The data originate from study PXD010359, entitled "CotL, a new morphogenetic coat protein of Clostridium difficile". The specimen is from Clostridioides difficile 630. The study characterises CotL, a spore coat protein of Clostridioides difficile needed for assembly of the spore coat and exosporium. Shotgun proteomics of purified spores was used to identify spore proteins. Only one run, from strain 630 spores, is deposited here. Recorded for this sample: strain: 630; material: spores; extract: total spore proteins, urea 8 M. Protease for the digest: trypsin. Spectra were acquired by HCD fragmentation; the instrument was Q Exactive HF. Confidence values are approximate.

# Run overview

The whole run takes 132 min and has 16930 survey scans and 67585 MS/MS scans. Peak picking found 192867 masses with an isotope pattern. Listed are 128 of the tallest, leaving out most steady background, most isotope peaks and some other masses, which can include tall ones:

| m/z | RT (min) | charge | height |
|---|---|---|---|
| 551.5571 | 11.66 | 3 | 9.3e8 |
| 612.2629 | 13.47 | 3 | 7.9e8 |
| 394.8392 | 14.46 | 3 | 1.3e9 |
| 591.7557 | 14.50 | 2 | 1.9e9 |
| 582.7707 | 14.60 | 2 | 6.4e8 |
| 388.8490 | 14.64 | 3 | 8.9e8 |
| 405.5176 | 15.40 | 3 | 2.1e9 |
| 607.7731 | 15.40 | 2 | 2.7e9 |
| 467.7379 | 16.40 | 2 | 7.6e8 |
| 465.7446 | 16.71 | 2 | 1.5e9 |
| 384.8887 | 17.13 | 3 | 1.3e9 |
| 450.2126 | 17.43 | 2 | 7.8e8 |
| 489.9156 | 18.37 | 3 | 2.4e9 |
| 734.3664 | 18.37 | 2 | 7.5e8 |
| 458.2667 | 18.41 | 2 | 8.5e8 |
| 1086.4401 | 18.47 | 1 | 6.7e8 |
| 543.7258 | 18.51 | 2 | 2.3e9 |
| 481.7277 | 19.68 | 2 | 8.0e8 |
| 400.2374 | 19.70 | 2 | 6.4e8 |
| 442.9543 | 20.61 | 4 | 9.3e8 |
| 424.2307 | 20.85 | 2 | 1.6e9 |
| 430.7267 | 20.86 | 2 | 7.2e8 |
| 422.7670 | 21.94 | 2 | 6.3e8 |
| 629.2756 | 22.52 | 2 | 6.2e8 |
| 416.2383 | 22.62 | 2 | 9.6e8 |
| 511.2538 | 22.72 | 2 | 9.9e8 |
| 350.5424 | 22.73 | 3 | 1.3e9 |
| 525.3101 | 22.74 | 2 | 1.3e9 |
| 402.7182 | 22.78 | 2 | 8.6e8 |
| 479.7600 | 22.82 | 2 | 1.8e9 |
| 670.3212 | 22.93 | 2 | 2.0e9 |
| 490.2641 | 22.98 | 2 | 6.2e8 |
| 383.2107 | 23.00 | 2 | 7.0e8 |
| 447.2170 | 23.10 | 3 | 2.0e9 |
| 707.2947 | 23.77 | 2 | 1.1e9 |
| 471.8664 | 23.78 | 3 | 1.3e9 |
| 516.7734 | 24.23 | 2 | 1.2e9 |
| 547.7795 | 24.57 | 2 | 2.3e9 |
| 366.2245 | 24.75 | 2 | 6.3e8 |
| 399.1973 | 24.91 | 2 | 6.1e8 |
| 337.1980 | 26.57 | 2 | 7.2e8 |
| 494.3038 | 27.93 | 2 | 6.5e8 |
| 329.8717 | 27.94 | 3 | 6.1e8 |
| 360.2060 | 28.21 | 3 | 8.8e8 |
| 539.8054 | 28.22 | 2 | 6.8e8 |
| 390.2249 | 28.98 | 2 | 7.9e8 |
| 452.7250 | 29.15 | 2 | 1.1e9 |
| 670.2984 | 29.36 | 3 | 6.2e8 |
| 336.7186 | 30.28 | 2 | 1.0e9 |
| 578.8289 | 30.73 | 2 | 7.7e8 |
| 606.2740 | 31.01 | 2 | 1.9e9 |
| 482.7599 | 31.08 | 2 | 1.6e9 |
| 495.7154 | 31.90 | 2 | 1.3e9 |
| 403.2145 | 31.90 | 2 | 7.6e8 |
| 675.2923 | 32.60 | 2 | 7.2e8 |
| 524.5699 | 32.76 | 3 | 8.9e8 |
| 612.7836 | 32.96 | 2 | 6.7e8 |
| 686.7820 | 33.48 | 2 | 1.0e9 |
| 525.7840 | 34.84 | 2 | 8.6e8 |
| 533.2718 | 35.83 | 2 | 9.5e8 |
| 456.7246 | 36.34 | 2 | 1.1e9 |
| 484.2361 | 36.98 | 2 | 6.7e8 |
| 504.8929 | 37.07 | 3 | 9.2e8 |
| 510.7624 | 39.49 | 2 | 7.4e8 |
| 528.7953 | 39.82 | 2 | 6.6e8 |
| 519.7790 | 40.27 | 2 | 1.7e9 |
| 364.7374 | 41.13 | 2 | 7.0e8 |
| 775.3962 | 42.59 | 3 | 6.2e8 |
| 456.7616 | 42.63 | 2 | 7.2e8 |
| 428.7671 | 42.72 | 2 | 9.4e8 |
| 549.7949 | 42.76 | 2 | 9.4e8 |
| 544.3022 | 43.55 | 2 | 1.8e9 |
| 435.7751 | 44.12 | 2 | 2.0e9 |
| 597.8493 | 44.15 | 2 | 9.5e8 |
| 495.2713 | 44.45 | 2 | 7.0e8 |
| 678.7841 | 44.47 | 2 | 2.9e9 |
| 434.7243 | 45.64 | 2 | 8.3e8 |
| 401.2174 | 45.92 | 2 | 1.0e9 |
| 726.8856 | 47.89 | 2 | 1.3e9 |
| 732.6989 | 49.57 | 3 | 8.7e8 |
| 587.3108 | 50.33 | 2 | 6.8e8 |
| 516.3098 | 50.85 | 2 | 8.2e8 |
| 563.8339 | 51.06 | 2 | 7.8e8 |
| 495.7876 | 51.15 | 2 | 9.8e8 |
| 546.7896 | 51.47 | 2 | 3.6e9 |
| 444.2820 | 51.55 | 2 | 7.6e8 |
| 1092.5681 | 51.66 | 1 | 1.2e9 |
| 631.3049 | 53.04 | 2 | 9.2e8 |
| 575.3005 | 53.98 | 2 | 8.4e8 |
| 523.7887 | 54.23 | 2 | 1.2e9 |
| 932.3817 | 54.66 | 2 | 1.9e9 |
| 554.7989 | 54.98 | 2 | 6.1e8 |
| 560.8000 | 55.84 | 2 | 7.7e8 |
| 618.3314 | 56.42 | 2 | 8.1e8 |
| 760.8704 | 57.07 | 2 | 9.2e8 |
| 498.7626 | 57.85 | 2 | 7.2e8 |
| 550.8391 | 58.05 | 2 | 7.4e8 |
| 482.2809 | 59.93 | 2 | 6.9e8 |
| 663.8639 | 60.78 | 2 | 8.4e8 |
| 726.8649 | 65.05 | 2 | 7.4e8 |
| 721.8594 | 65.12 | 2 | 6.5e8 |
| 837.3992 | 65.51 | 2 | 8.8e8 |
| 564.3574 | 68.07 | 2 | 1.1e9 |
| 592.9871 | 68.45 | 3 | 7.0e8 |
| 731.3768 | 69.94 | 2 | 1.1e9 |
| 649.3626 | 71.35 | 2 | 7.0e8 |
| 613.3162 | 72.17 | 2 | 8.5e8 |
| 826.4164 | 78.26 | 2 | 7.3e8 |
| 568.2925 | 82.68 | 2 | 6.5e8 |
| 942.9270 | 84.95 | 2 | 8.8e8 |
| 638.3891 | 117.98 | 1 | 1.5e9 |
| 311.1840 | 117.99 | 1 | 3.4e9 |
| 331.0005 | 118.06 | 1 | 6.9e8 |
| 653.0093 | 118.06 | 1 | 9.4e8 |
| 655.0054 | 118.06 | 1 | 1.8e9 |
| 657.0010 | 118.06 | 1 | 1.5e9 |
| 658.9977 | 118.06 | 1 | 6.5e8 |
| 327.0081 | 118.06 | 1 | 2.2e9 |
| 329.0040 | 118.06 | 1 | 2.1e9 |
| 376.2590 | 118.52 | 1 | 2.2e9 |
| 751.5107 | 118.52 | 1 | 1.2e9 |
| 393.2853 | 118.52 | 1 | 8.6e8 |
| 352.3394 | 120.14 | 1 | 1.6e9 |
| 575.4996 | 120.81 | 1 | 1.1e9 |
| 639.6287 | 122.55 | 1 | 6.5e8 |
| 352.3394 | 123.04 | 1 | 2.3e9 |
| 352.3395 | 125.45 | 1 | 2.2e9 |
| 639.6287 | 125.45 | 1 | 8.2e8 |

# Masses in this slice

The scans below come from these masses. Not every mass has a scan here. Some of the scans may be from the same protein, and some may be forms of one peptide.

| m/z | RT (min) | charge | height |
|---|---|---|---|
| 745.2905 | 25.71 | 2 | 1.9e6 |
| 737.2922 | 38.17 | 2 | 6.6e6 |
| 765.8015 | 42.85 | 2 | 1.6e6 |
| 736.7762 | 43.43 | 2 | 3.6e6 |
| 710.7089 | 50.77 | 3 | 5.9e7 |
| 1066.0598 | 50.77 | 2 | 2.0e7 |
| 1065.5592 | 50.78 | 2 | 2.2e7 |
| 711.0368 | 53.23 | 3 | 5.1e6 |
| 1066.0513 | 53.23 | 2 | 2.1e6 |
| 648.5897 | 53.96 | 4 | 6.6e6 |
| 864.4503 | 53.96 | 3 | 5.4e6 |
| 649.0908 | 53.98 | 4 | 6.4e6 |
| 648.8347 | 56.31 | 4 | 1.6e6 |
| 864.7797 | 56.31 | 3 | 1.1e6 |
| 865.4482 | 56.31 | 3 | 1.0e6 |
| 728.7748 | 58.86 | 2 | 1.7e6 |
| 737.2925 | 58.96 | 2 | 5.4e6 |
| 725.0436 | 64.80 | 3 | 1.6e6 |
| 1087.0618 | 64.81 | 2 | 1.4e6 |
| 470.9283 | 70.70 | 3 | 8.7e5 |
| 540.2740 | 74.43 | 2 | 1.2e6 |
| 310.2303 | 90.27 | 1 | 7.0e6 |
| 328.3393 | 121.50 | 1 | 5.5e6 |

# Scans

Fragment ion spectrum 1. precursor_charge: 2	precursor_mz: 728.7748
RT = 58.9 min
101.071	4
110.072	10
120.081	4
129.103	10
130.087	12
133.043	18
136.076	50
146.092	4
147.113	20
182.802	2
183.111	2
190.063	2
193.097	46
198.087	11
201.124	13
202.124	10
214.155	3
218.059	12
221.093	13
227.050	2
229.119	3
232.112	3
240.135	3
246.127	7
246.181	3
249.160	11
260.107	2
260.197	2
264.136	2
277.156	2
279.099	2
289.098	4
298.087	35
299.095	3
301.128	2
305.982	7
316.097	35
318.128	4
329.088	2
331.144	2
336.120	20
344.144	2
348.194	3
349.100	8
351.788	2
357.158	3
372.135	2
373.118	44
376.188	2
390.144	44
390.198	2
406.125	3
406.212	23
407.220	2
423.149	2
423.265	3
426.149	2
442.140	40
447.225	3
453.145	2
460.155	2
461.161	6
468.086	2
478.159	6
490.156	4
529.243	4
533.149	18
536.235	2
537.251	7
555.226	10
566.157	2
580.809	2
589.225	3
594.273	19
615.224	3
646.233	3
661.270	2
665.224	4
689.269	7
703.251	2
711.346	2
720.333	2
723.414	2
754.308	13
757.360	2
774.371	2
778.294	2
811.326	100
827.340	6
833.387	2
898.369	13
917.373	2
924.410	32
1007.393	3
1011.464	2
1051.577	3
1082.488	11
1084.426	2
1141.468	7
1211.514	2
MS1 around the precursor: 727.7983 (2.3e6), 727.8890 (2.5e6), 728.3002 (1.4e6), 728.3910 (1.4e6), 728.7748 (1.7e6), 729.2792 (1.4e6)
Top hit: C[Pyro-carbamidomethyl]TAGC[Carbamidomethyl]IGC[Carbamidomethyl]GMC[Carbamidomethyl]VK
Match probability: 75%
Other candidates: none found
Protein: Ion-translocating oxidoreductase complex subunit B (rnfB, Q18B01), if the peptide is right
Peak identities:
147.113: y1
246.181: y2
406.212: y3
537.251: y4
594.273: y5
754.308: y6
811.326: y7
924.410: y8
1141.468: y10
316.097: b3
373.118: b4
533.149: b5
646.233: b6
703.251: b7
129.103: y1-18
130.087: y1-17
227.050: b2-18
298.087: b3-18
190.063: int. GC[Carbamidomethyl]-28
218.059: int. GC[Carbamidomethyl]
232.112: int. C[Carbamidomethyl]V-28
260.107: int. C[Carbamidomethyl]V
289.098: int. AGC[Carbamidomethyl]
331.144: int. GC[Carbamidomethyl]I
349.100: int. C[Carbamidomethyl]GM
390.144: int. TAGC[Carbamidomethyl]
406.125: int. GC[Carbamidomethyl]GM
133.043: imm C(cam)

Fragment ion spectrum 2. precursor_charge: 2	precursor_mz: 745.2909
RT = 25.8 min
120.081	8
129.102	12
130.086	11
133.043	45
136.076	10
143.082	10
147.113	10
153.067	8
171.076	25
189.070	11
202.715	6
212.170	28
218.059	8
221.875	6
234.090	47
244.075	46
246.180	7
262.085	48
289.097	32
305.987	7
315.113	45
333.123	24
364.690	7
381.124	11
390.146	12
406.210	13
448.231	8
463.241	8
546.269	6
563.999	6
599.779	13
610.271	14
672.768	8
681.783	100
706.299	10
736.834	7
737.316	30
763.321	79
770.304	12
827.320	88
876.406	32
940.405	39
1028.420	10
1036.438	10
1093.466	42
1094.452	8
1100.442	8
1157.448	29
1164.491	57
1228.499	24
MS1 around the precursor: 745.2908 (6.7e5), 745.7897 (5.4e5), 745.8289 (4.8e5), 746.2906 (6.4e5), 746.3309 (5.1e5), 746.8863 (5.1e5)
Top hit: C[Carbamidomethyl]TAGC[Carbamidomethyl]IGC[Carbamidomethyl]GM[Oxidation]C[Carbamidomethyl]VK
Match probability: 99%
Other candidates: none found
Protein: Ion-translocating oxidoreductase complex subunit B (rnfB, Q18B01)
Peak identities:
147.113: y1
246.180: y2
406.210: y3
610.271: y5
770.304: y6
827.320: y7
940.405: y8
1100.442: y9
1157.448: y10
1228.499: y11
262.085: b2
333.123: b3
390.146: b4
129.102: y1-18
130.086: y1-17
546.269: y5-64
706.299: y6-64
763.321: y7-64
876.406: y8-64
1036.438: y9-64
1093.466: y10-64
1164.491: y11-64
244.075: b2-18
315.113: b3-18
133.043: a1
234.090: a2
218.059: int. GC[Carbamidomethyl]
289.097: int. AGC[Carbamidomethyl]

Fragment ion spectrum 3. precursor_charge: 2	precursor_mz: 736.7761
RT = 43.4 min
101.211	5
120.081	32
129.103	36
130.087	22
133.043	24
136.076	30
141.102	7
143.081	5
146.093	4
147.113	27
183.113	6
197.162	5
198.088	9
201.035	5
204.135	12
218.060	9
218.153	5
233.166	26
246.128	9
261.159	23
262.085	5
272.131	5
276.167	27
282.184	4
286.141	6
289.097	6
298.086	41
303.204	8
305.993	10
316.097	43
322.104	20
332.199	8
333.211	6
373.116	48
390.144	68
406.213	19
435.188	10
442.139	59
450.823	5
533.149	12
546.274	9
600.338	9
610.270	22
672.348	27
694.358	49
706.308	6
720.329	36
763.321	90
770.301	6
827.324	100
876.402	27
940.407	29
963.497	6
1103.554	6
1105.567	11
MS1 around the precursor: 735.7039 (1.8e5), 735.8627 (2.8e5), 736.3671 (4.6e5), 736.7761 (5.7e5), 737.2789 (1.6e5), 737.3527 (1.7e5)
Relative to scan 2, the neutral mass is about 17.03 Da lighter. The peaks in common include that scan's y1, y3, y5, y6, y7 and y8. Shifted by that mass: that scan's b3 to 316.097, b4 to 373.116.
Top hit: C[Pyro-carbamidomethyl]TAGC[Carbamidomethyl]IGC[Carbamidomethyl]GM[Oxidation]C[Carbamidomethyl]VK
Match probability: 70%
Other candidates: none found
Protein: Ion-translocating oxidoreductase complex subunit B (rnfB, Q18B01), if the peptide is right
Peak identities:
147.113: y1
406.213: y3
610.270: y5
770.301: y6
827.324: y7
940.407: y8
316.097: b3
373.116: b4
533.149: b5
129.103: y1-18
130.087: y1-17
546.274: y5-64
763.321: y7-64
298.086: b3-18
289.097: int. AGC[Carbamidomethyl]
390.144: int. TAGC[Carbamidomethyl]
133.043: imm C(cam)

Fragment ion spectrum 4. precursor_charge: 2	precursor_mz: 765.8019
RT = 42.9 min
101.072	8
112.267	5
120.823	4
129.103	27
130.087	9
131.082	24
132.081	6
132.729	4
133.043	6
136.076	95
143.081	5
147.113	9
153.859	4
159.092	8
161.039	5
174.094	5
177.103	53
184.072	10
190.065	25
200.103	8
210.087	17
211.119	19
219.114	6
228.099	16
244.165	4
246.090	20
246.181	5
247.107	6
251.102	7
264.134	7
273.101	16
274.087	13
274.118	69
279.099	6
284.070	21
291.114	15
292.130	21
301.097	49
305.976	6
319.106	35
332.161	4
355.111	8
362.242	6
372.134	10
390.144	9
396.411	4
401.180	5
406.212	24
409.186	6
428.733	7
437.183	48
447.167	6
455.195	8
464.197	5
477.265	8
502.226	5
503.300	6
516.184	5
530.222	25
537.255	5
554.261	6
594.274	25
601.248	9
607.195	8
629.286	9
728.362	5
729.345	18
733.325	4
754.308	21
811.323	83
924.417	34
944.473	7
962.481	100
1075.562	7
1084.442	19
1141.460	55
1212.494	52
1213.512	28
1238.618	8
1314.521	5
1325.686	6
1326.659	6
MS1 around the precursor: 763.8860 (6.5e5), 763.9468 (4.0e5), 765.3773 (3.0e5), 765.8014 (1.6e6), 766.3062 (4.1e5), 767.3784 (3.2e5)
Relative to scan 2, this peptide measures about 41.02 Da heavier. The peaks in common include scan 2's y1, y2 and y3. Moved by the same mass: that scan's y6 to 811.323 (y7 here), y9 to 1141.460 (y10 here).
Top hit: [Carbamidomethyl]-C[Carbamidomethyl]TAGC[Carbamidomethyl]IGC[Carbamidomethyl]GMC[Carbamidomethyl]VK
Match probability: 65%
Other candidates: none found
Protein: Ion-translocating oxidoreductase complex subunit B (rnfB, Q18B01), if the peptide is right
Peak identities:
147.113: y1
246.181: y2
406.212: y3
537.255: y4
594.274: y5
754.308: y6
811.323: y7
924.417: y8
1084.442: y9
1141.460: y10
1212.494: y11
319.106: b2
390.144: b3
447.167: b4
607.195: b5
129.103: y1-18
130.087: y1-17
301.097: b2-18
372.134: b3-18
190.065: a1
291.114: a2
133.043: imm C(cam)

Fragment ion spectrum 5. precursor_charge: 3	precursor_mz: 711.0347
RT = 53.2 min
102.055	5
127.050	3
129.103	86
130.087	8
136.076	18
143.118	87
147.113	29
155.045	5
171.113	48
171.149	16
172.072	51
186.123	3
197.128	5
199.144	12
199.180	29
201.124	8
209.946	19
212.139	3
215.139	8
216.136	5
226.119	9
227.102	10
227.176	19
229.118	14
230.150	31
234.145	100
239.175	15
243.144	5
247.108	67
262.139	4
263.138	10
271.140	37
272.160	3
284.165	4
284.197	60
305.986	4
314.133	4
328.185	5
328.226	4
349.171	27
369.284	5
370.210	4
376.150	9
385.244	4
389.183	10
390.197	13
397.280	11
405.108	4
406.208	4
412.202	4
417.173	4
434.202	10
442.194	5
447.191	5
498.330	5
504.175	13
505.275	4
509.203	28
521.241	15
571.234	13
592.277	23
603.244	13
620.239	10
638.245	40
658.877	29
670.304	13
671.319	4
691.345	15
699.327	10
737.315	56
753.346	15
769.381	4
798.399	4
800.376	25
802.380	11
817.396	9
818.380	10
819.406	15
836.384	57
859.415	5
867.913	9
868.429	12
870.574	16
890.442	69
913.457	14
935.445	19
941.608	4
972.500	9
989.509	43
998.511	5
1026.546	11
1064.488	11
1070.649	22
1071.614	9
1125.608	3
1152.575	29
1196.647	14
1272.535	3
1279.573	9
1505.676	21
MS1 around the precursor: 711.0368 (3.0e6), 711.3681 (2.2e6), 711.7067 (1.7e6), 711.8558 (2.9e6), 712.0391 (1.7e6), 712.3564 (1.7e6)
Top hit: GIIITKPESQEVVVEC[Carbamidomethyl]N[Deamidated]SK
Match probability: 99%
Other candidates: none found
Protein: Ion-translocating oxidoreductase complex subunit B (rnfB, Q18B01)
Peak identities:
147.113: y1
234.145: y2
349.171: y3
509.203: y4
638.245: y5
737.315: y6
836.384: y7
935.445: y8
1064.488: y9
1279.573: y11
1505.676: y13
753.346: y13(2+)
817.396: y14(2+)
867.913: y15(2+)
171.113: b2
284.197: b3
397.280: b4
498.330: b5
1196.647: b11
129.103: y1-18
130.087: y1-17
216.136: y2-18
620.239: y5-18
818.380: y7-18
143.118: a2
369.284: a4
314.133: int. PES
328.185: int. EVV
328.226: int. IIT
405.108: int. EC[Carbamidomethyl]N[Deamidated]
442.194: int. PESQ
504.175: int. VEC[Carbamidomethyl]N[Deamidated]
571.234: int. PESQE
670.304: int. PESQEV
102.055: imm E

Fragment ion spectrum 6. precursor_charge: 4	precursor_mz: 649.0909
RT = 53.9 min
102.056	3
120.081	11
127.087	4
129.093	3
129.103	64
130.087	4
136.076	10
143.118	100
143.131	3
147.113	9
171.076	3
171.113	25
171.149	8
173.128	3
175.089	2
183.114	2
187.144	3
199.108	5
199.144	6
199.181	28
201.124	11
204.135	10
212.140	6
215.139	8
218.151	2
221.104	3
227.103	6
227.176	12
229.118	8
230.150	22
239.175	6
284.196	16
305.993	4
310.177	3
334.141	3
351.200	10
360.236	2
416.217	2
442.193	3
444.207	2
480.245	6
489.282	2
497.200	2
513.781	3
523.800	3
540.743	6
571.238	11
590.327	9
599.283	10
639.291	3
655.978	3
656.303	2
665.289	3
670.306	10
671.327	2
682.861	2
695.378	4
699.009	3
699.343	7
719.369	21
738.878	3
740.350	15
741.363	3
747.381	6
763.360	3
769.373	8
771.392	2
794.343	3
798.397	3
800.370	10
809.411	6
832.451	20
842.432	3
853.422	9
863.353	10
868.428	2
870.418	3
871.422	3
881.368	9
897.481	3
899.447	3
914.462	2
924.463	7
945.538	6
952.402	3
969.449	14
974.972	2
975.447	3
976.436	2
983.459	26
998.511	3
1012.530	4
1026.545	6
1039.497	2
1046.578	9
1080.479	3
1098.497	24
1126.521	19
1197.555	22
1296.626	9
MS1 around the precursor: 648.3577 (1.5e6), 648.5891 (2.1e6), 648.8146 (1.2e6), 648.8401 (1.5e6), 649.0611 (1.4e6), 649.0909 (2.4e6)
Top hit: GIIITKPESQEVVVEC[Carbamidomethyl]NSKEFGK via the M+2 peak
Match probability: 99%
Other candidates: none found
Protein: Ion-translocating oxidoreductase complex subunit B (rnfB, Q18B01)
Peak identities:
147.113: y1
204.135: y2
351.200: y3
480.245: y4
695.378: y6
809.411: y7
969.449: y8
1098.497: y9
1197.555: y10
599.283: y10(2+)
1296.626: y11
870.418: y15(2+)
983.459: y17(2+)
655.978: y17(3+)
171.113: b2
284.196: b3
129.103: y1-18
130.087: y1-17
590.327: y5-18
1080.479: y9-18
540.743: y9-18(2+)
143.118: a2
334.141: int. EFG
442.193: int. PESQ
444.207: int. SQEV
571.238: int. PESQE
670.306: int. PESQEV
102.056: imm E
120.081: imm F

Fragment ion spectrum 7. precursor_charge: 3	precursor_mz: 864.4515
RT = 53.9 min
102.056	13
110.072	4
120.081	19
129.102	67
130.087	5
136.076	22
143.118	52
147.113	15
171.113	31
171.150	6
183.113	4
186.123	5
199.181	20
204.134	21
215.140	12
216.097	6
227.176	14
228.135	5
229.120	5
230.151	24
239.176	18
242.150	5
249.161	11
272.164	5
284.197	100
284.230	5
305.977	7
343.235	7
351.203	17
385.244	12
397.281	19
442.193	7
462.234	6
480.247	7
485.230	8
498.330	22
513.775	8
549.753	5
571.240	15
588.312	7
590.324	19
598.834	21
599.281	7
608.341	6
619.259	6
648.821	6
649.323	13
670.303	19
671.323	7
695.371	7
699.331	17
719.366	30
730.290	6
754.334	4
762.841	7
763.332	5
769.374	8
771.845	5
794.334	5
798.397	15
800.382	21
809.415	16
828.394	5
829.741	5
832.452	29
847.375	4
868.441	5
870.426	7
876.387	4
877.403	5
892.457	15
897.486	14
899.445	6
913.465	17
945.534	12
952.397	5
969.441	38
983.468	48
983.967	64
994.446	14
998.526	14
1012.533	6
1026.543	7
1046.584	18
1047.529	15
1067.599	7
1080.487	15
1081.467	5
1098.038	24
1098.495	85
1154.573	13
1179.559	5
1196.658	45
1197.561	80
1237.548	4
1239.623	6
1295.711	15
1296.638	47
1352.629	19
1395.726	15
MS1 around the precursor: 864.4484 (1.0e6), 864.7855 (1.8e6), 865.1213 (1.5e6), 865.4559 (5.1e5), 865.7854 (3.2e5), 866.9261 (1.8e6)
Compared with scan 5, this peptide measures about 460.25 Da heavier. Recurring here: scan 5's b2, b3, b4, b5, b11 and y1. Moved by the same mass: scan 5's y3 to 809.415 (y7 here), y4 to 969.441 (y8 here), y5 to 1098.495 (y9 here), y6 to 1197.561 (y10 here), y7 to 1296.638 (y11 here).
Top hit: GIIITKPESQEVVVEC[Carbamidomethyl]NSKEFGK
Match probability: 99%
Other candidates: none found
Protein: Ion-translocating oxidoreductase complex subunit B (rnfB, Q18B01)
Peak identities:
147.113: y1
204.134: y2
351.203: y3
480.247: y4
608.341: y5
695.371: y6
809.415: y7
969.441: y8
485.230: y8(2+)
1098.495: y9
549.753: y9(2+)
1197.561: y10
599.281: y10(2+)
1296.638: y11
648.821: y11(2+)
870.426: y15(2+)
983.468: y17(2+)
1047.529: y18(2+)
1098.038: y19(2+)
1154.573: y20(2+)
171.113: b2
284.197: b3
397.281: b4
498.330: b5
1067.599: b10
1196.658: b11
598.834: b11(2+)
1295.711: b12
129.102: y1-18
130.087: y1-17
186.123: y2-18
462.234: y4-18
590.324: y5-18
1080.487: y9-18
1081.467: y9-17
1179.559: y10-18
143.118: a2
199.181: int. II-28
215.140: int. IT
216.097: int. SQ
227.176: int. II
229.120: int. EV
230.151: int. TK
343.235: int. ITK
442.193: int. PESQ
571.240: int. PESQE
670.303: int. PESQEV
102.056: imm E
120.081: imm F
983.967: y17(2+)+i

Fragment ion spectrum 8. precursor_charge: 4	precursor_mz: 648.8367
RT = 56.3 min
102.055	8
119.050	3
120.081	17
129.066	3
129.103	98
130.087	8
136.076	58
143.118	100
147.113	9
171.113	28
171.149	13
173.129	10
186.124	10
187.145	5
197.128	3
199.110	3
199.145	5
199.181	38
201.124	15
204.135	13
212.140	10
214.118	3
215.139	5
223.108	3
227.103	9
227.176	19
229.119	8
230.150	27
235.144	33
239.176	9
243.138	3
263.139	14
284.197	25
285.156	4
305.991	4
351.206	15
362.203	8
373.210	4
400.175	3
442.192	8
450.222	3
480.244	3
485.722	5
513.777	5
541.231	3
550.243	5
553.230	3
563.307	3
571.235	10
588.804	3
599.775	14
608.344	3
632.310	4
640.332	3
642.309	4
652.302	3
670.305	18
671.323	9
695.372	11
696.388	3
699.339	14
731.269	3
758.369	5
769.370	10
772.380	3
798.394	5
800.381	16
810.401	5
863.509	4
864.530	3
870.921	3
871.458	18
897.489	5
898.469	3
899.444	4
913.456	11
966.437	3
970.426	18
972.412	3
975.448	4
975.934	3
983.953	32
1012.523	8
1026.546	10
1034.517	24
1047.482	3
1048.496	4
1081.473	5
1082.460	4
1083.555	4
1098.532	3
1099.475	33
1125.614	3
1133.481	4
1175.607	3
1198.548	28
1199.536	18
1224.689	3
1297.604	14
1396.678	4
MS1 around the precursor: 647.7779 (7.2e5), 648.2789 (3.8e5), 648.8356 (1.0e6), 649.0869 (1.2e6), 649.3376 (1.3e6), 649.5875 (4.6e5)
Relative to scan 7, this peptide measures about 0.99 Da heavier. Shared peaks include that scan's b2, b3, y1, y2, y3, y4, y5 and y6. Moved by the same mass, divided by the ion's charge: scan 7's y7 to 810.401, y8 to 970.426, y8(2+) to 485.722, y9 to 1099.475, y9(2+) to 550.243.
Top hit: GIIITKPESQEVVVEC[Carbamidomethyl]N[Deamidated]SKEFGK
Match probability: 99%
Other candidates: none found
Protein: Ion-translocating oxidoreductase complex subunit B (rnfB, Q18B01)
Peak identities:
147.113: y1
204.135: y2
351.206: y3
480.244: y4
608.344: y5
695.372: y6
810.401: y7
970.426: y8
485.722: y8(2+)
1099.475: y9
550.243: y9(2+)
1198.548: y10
599.775: y10(2+)
1297.604: y11
1396.678: y12
870.921: y15(2+)
983.953: y17(2+)
1098.532: y19(2+)
171.113: b2
284.197: b3
129.103: y1-18
130.087: y1-17
186.124: y2-18
1081.473: y9-18
1082.460: y9-17
541.231: y9-18(2+)
975.448: y17-17(2+)
143.118: a2
442.192: int. PESQ
571.235: int. PESQE
670.305: int. PESQEV
102.055: imm E
120.081: imm F

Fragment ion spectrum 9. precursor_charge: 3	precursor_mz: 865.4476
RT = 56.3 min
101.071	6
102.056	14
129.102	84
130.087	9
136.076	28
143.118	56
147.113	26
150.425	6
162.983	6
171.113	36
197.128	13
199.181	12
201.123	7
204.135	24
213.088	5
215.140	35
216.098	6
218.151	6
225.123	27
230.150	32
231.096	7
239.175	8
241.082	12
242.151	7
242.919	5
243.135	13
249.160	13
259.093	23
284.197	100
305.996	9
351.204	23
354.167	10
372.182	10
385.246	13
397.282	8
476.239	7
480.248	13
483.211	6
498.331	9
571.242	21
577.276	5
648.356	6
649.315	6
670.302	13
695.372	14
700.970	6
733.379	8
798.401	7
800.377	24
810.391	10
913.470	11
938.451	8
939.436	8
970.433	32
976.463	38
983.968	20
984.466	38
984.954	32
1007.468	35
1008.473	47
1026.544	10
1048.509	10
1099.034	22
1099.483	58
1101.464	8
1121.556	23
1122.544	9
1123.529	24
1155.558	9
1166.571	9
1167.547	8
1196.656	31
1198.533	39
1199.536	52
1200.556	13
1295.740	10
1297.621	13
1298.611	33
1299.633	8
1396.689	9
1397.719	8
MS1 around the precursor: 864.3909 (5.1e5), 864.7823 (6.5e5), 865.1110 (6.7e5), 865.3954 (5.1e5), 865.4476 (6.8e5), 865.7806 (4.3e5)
Top hit: GIIITKPESQEVVVEC[Carbamidomethyl]N[Deamidated]SKEFGK via the M+2 peak
Match probability: 90%
Other candidates: none found
Protein: Ion-translocating oxidoreductase complex subunit B (rnfB, Q18B01)
Peak identities:
147.113: y1
204.135: y2
351.204: y3
480.248: y4
695.372: y6
810.391: y7
970.433: y8
1099.483: y9
1198.533: y10
1297.621: y11
649.315: y11(2+)
1396.689: y12
983.968: y17(2+)
171.113: b2
284.197: b3
397.282: b4
498.331: b5
1196.656: b11
1295.740: b12
648.356: b12(2+)
1121.556: b20(2+)
129.102: y1-18
130.087: y1-17
984.466: b18-17(2+)
143.118: a2
197.128: int. IT-18
215.140: int. IT
216.098: int. SQ
230.150: int. TK
571.242: int. PESQE
670.302: int. PESQEV
101.071: imm Q
102.056: imm E
1199.536: y10+i

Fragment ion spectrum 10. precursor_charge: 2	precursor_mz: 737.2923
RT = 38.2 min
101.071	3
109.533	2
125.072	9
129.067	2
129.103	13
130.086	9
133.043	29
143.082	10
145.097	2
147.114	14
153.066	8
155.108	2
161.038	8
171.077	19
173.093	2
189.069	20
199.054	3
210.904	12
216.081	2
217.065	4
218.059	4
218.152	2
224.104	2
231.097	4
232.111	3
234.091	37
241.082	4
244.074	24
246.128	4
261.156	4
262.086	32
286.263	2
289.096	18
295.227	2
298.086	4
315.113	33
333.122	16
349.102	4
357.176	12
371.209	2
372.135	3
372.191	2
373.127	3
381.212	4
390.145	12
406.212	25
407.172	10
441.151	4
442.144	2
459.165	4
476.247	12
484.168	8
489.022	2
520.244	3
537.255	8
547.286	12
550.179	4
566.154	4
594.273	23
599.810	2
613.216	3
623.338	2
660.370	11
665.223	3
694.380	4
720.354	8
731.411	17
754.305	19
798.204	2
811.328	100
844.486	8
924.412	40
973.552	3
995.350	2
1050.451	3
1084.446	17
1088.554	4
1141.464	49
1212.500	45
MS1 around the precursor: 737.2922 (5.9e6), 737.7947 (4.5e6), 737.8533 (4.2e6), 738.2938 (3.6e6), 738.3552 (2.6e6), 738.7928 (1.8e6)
Relative to scan 2, this peptide measures about 16.00 Da lighter. Recurring here: scan 2's b2, b3, b4, y1 and y3. Shifted by that mass: scan 2's y5 to 594.273, y6 to 754.305, y7 to 811.328, y8 to 924.412, y9 to 1084.446.
Top hit: C[Carbamidomethyl]TAGC[Carbamidomethyl]IGC[Carbamidomethyl]GMC[Carbamidomethyl]VK
Match probability: 99%
Other candidates: none found
Protein: Ion-translocating oxidoreductase complex subunit B (rnfB, Q18B01)
Peak identities:
147.114: y1
406.212: y3
537.255: y4
594.273: y5
754.305: y6
811.328: y7
924.412: y8
1084.446: y9
1141.464: y10
1212.500: y11
262.086: b2
333.122: b3
390.145: b4
550.179: b5
129.103: y1-18
130.086: y1-17
244.074: b2-18
315.113: b3-18
372.135: b4-18
133.043: a1
234.091: a2
101.071: int. AG-28
129.067: int. AG
145.097: int. TA-28
173.093: int. TA
189.069: int. GM
218.059: int. GC[Carbamidomethyl]
289.096: int. AGC[Carbamidomethyl]
349.102: int. C[Carbamidomethyl]GM

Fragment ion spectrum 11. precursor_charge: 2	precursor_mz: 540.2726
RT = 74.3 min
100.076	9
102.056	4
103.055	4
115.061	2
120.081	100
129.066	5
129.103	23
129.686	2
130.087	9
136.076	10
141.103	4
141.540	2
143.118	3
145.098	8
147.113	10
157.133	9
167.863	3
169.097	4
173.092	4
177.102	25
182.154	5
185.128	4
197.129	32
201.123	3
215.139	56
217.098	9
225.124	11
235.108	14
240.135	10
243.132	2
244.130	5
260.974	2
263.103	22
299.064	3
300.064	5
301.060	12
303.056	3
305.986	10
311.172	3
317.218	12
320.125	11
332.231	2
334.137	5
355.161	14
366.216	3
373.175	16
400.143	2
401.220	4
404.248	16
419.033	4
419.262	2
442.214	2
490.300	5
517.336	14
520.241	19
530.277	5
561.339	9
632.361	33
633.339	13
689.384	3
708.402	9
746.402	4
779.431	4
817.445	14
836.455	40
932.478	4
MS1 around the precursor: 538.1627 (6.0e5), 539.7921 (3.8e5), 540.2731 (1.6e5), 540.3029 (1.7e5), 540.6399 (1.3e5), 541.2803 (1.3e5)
Top hit: FDAIIFED[Dehydrated]K
Match probability: 85%
Other candidates: none found
Protein: Ion-translocating oxidoreductase complex subunit B (rnfB, Q18B01)
Peak identities:
147.113: y1
244.130: y2
373.175: y3
520.241: y4
746.402: y6
817.445: y7
932.478: y8
263.103: b2
334.137: b3
129.103: y1-18
130.087: y1-17
355.161: y3-18
235.108: a2
102.056: imm E
120.081: imm F

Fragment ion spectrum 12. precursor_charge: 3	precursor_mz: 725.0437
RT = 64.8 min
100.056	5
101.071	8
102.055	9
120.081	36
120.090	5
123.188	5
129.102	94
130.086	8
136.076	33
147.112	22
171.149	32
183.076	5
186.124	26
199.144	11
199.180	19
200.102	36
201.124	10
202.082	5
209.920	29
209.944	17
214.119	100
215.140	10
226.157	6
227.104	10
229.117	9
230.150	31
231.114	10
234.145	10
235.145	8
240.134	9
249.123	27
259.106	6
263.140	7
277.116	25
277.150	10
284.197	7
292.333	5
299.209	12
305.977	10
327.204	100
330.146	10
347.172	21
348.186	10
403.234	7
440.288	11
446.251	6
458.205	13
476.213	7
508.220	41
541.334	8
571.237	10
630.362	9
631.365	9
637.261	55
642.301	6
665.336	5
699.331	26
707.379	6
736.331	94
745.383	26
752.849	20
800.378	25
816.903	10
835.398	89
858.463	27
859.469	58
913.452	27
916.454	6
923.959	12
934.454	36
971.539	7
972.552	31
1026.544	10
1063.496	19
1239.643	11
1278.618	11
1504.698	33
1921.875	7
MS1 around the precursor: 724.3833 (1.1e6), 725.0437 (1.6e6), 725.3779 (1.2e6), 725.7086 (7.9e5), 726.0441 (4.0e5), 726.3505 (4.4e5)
Top hit: [Carbamyl]-GIIITKPESQEVVVEC[Carbamidomethyl]NSK
Match probability: 85%
Other candidates: none found
Protein: Ion-translocating oxidoreductase complex subunit B (rnfB, Q18B01)
Peak identities:
147.112: y1
234.145: y2
348.186: y3
508.220: y4
637.261: y5
736.331: y6
835.398: y7
934.454: y8
1063.496: y9
1278.618: y11
1504.698: y13
752.849: y13(2+)
816.903: y14(2+)
923.959: y16(2+)
214.119: b2
327.204: b3
440.288: b4
541.334: b5
1239.643: b11
129.102: y1-18
130.086: y1-17
916.454: y8-18
186.124: a2
299.209: a3
171.149: int. VV-28
199.144: int. VV
201.124: int. EV-28
202.082: int. NS
215.140: int. IT
226.157: int. KP
227.104: int. PE
229.117: int. EV
230.150: int. TK
571.237: int. PESQE
101.071: imm Q
102.055: imm E

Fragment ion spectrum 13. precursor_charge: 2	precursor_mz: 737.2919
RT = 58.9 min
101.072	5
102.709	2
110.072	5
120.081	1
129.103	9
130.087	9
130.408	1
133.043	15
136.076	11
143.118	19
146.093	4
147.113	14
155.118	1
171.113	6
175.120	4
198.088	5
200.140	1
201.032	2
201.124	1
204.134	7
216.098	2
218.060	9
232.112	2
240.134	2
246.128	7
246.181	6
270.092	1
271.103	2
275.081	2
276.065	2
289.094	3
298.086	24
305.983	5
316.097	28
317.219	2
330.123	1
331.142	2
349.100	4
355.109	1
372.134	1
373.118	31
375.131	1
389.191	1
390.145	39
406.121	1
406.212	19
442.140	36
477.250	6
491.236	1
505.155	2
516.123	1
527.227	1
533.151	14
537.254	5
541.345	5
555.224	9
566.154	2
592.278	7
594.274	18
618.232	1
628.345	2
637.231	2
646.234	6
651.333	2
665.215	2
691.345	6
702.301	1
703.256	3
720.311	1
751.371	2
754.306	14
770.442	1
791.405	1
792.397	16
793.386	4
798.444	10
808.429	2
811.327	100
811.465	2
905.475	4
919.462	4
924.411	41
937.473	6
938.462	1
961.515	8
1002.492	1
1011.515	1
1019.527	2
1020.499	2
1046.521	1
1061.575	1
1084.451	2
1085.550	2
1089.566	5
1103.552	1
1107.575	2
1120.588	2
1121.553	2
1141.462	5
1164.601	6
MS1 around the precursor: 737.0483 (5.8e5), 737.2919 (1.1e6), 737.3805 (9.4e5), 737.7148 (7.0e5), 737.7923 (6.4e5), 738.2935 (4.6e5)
The same precursor as scan 10, but 21 min later. Recurring here: scan 10's y3, y4, y5, y6, y7, y8, y9 and y10.
Top hit: C[Carbamidomethyl]TAGC[Carbamidomethyl]IGC[Carbamidomethyl]GMC[Carbamidomethyl]VK
Match probability: 99%
Other candidates: none found
Protein: Ion-translocating oxidoreductase complex subunit B (rnfB, Q18B01)
Peak identities:
147.113: y1
246.181: y2
406.212: y3
537.254: y4
594.274: y5
754.306: y6
811.327: y7
924.411: y8
1084.451: y9
1141.462: y10
390.145: b4
129.103: y1-18
130.087: y1-17
372.134: b4-18
133.043: a1
218.060: int. GC[Carbamidomethyl]
275.081: int. GC[Carbamidomethyl]G
331.142: int. GC[Carbamidomethyl]I
349.100: int. C[Carbamidomethyl]GM
406.121: int. GC[Carbamidomethyl]GM
Likely also present: AVTLRQEYQTNLTVDC[Carbamidomethyl]IGK/3 at m/z 737.05, with b2 171.113, y2 204.134, y3 317.219, y4 477.250, b5 541.345, y5 592.278, y6 691.345, y7 792.397, b7 798.444, y8 905.475, b8 961.515, b9 1089.566

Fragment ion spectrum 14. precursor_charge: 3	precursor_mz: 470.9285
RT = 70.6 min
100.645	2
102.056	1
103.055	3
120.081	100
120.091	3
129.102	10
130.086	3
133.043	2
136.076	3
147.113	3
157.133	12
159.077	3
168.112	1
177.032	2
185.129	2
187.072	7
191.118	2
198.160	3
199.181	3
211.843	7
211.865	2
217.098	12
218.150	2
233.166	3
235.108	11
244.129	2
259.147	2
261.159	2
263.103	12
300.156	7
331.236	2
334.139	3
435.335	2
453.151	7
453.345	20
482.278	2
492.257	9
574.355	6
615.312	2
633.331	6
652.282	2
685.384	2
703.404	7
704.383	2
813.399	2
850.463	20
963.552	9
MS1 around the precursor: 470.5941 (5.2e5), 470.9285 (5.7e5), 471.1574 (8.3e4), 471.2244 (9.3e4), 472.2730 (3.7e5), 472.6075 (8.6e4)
Top hit: FDAIIFEDKIAK via the M+1 peak
Match probability: 99%
Other candidates: none found
Protein: Ion-translocating oxidoreductase complex subunit B (rnfB, Q18B01)
Peak identities:
147.113: y1
218.150: y2
331.236: y3
574.355: y5
703.404: y6
850.463: y7
963.552: y8
482.278: y8(2+)
263.103: b2
334.139: b3
129.102: y1-18
130.086: y1-17
685.384: y6-18
235.108: a2
157.133: int. AI-28
159.077: int. DA-28
185.129: int. AI
187.072: int. DA
233.166: int. IF-28
244.129: int. DK
261.159: int. IF
300.156: int. DAI
102.056: imm E
120.081: imm F

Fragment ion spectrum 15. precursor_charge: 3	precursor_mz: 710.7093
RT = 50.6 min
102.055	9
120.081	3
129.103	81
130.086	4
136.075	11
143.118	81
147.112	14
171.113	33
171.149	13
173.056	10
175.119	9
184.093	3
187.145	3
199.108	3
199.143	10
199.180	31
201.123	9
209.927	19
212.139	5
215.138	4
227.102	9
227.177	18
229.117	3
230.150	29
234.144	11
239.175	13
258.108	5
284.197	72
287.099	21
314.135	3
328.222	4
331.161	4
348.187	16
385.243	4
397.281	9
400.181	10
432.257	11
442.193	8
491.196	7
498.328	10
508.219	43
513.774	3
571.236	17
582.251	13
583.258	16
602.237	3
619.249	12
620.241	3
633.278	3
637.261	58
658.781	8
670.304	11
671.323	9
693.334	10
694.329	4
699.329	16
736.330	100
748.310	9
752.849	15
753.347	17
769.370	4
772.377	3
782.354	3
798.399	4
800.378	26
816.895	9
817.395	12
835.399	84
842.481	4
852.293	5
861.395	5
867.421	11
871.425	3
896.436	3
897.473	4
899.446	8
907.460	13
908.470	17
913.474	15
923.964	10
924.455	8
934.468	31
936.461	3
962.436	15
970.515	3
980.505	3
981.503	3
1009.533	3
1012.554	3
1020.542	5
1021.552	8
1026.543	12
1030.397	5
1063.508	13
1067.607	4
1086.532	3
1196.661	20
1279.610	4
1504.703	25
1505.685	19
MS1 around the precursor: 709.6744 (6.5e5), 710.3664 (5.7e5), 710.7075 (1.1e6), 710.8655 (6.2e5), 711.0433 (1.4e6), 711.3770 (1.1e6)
Compared with scan 5, this peptide measures about 0.98 Da lighter. The peaks in common include scan 5's b2, b3, b4, b5, b11, y1 and y2. Shifted by that mass: scan 5's y3 to 348.187, y4 to 508.219, y5 to 637.261, y6 to 736.330, y7 to 835.399.
Top hit: GIIITKPESQEVVVEC[Carbamidomethyl]NSK
Match probability: 99%
Other candidates: none found
Protein: Ion-translocating oxidoreductase complex subunit B (rnfB, Q18B01)
Peak identities:
147.112: y1
234.144: y2
348.187: y3
508.219: y4
637.261: y5
736.330: y6
835.399: y7
934.468: y8
1063.508: y9
1504.703: y13
752.849: y13(2+)
816.895: y14(2+)
867.421: y15(2+)
923.964: y16(2+)
980.505: y17(2+)
171.113: b2
284.197: b3
397.281: b4
498.328: b5
1067.607: b10
1196.661: b11
129.103: y1-18
130.086: y1-17
331.161: y3-17
491.196: y4-17
619.249: y5-18
620.241: y5-17
817.395: y7-18
143.118: a2
171.149: int. VV-28
187.145: int. IT-28
199.108: int. PE-28
199.143: int. VV
199.180: int. II-28
201.123: int. EV-28
212.139: int. TK-18
215.138: int. IT
227.102: int. PE
227.177: int. II
229.117: int. EV
230.150: int. TK
258.108: int. QE
314.135: int. PES
328.222: int. IIT
442.193: int. PESQ
571.236: int. PESQE
670.304: int. PESQEV
102.055: imm E
753.347: y13(2+)+i

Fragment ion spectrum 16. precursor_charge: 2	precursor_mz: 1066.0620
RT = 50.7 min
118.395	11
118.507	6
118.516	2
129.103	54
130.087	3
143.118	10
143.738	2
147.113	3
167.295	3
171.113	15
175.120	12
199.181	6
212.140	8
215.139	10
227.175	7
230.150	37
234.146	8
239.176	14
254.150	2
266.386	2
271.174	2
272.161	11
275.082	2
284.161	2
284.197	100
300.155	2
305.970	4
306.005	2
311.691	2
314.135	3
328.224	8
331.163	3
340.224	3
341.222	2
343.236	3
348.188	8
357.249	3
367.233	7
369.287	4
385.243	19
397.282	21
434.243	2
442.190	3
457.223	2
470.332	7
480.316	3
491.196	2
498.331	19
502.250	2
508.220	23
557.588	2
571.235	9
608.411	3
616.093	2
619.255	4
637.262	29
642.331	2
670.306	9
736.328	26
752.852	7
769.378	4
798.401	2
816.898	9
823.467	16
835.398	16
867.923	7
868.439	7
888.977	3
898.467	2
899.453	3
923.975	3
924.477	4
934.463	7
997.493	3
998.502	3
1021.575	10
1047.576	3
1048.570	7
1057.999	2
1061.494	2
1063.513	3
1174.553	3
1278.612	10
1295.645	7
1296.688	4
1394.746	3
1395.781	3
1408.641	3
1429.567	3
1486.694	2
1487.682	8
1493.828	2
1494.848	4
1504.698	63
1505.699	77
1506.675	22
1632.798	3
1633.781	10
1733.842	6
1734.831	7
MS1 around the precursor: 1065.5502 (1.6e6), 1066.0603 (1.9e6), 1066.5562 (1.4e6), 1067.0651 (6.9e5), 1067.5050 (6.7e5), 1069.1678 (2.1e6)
Top hit: GIIITKPESQEVVVEC[Carbamidomethyl]NSK via the M+1 peak
Match probability: 99%
Other candidates: none found
Protein: Ion-translocating oxidoreductase complex subunit B (rnfB, Q18B01)
Peak identities:
147.113: y1
234.146: y2
348.188: y3
508.220: y4
637.262: y5
736.328: y6
835.398: y7
934.463: y8
1063.513: y9
1278.612: y11
1504.698: y13
752.852: y13(2+)
1632.798: y14
816.898: y14(2+)
1733.842: y15
923.975: y16(2+)
171.113: b2
284.197: b3
397.282: b4
498.331: b5
129.103: y1-18
130.087: y1-17
331.163: y3-17
491.196: y4-17
619.255: y5-18
1174.553: y10-17
1486.694: y13-18
1487.682: y13-17
480.316: b5-18
608.411: b6-18
143.118: a2
369.287: a4
470.332: a5
199.181: int. II-28
212.140: int. TK-18
215.139: int. IT
227.175: int. II
230.150: int. TK
275.082: int. C[Carbamidomethyl]N
314.135: int. PES
328.224: int. IIT
343.236: int. ITK
442.190: int. PESQ
571.235: int. PESQE
670.306: int. PESQEV
924.477: y16(2+)+i
1505.699: y13+i
1734.831: y15+i

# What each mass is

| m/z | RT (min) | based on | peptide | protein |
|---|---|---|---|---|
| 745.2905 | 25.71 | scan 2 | C[Carbamidomethyl]TAGC[Carbamidomethyl]IGC[Carbamidomethyl]GM[Oxidation]C[Carbamidomethyl]VK | rnfB |
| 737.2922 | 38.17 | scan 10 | C[Carbamidomethyl]TAGC[Carbamidomethyl]IGC[Carbamidomethyl]GMC[Carbamidomethyl]VK | rnfB |
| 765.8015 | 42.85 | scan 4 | [Carbamidomethyl]-C[Carbamidomethyl]TAGC[Carbamidomethyl]IGC[Carbamidomethyl]GMC[Carbamidomethyl]VK (uncertain) | rnfB, if the peptide is right |
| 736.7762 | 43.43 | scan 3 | C[Pyro-carbamidomethyl]TAGC[Carbamidomethyl]IGC[Carbamidomethyl]GM[Oxidation]C[Carbamidomethyl]VK (uncertain) | rnfB, if the peptide is right |
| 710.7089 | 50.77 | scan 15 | GIIITKPESQEVVVEC[Carbamidomethyl]NSK | rnfB |
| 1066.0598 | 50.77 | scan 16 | GIIITKPESQEVVVEC[Carbamidomethyl]NSK via the M+1 peak | rnfB |
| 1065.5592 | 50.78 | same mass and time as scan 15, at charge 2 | GIIITKPESQEVVVEC[Carbamidomethyl]NSK | rnfB |
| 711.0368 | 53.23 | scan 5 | GIIITKPESQEVVVEC[Carbamidomethyl]N[Deamidated]SK | rnfB |
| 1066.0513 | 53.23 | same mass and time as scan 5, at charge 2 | GIIITKPESQEVVVEC[Carbamidomethyl]N[Deamidated]SK | rnfB |
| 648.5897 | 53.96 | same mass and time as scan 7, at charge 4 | GIIITKPESQEVVVEC[Carbamidomethyl]NSKEFGK | rnfB |
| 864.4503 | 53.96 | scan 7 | GIIITKPESQEVVVEC[Carbamidomethyl]NSKEFGK | rnfB |
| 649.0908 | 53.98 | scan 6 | GIIITKPESQEVVVEC[Carbamidomethyl]NSKEFGK via the M+2 peak | rnfB |
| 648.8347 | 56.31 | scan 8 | GIIITKPESQEVVVEC[Carbamidomethyl]N[Deamidated]SKEFGK | rnfB |
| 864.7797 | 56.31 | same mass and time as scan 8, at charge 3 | GIIITKPESQEVVVEC[Carbamidomethyl]N[Deamidated]SKEFGK | rnfB |
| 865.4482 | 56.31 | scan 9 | GIIITKPESQEVVVEC[Carbamidomethyl]N[Deamidated]SKEFGK via the M+2 peak | rnfB |
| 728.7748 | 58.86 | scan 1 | C[Pyro-carbamidomethyl]TAGC[Carbamidomethyl]IGC[Carbamidomethyl]GMC[Carbamidomethyl]VK (uncertain) | rnfB, if the peptide is right |
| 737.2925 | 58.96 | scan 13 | C[Carbamidomethyl]TAGC[Carbamidomethyl]IGC[Carbamidomethyl]GMC[Carbamidomethyl]VK | rnfB |
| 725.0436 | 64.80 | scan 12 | [Carbamyl]-GIIITKPESQEVVVEC[Carbamidomethyl]NSK | rnfB |
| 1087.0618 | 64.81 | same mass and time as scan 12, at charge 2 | [Carbamyl]-GIIITKPESQEVVVEC[Carbamidomethyl]NSK | rnfB |
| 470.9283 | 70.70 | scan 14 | FDAIIFEDKIAK via the M+1 peak | rnfB |
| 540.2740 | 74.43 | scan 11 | FDAIIFED[Dehydrated]K | rnfB |
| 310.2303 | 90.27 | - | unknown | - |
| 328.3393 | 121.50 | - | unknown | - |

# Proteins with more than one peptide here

- Scans 2, 5, 6, 7, 8, 9, 10, 11, 12, 13, 14, 15 and 16: 5 peptides of Ion-translocating oxidoreductase complex subunit B (rnfB, Q18B01). These scans cover residues 184-206, 212-224 and 228-239 of its 325 residues. Scans 1, 3 and 4 may belong here too.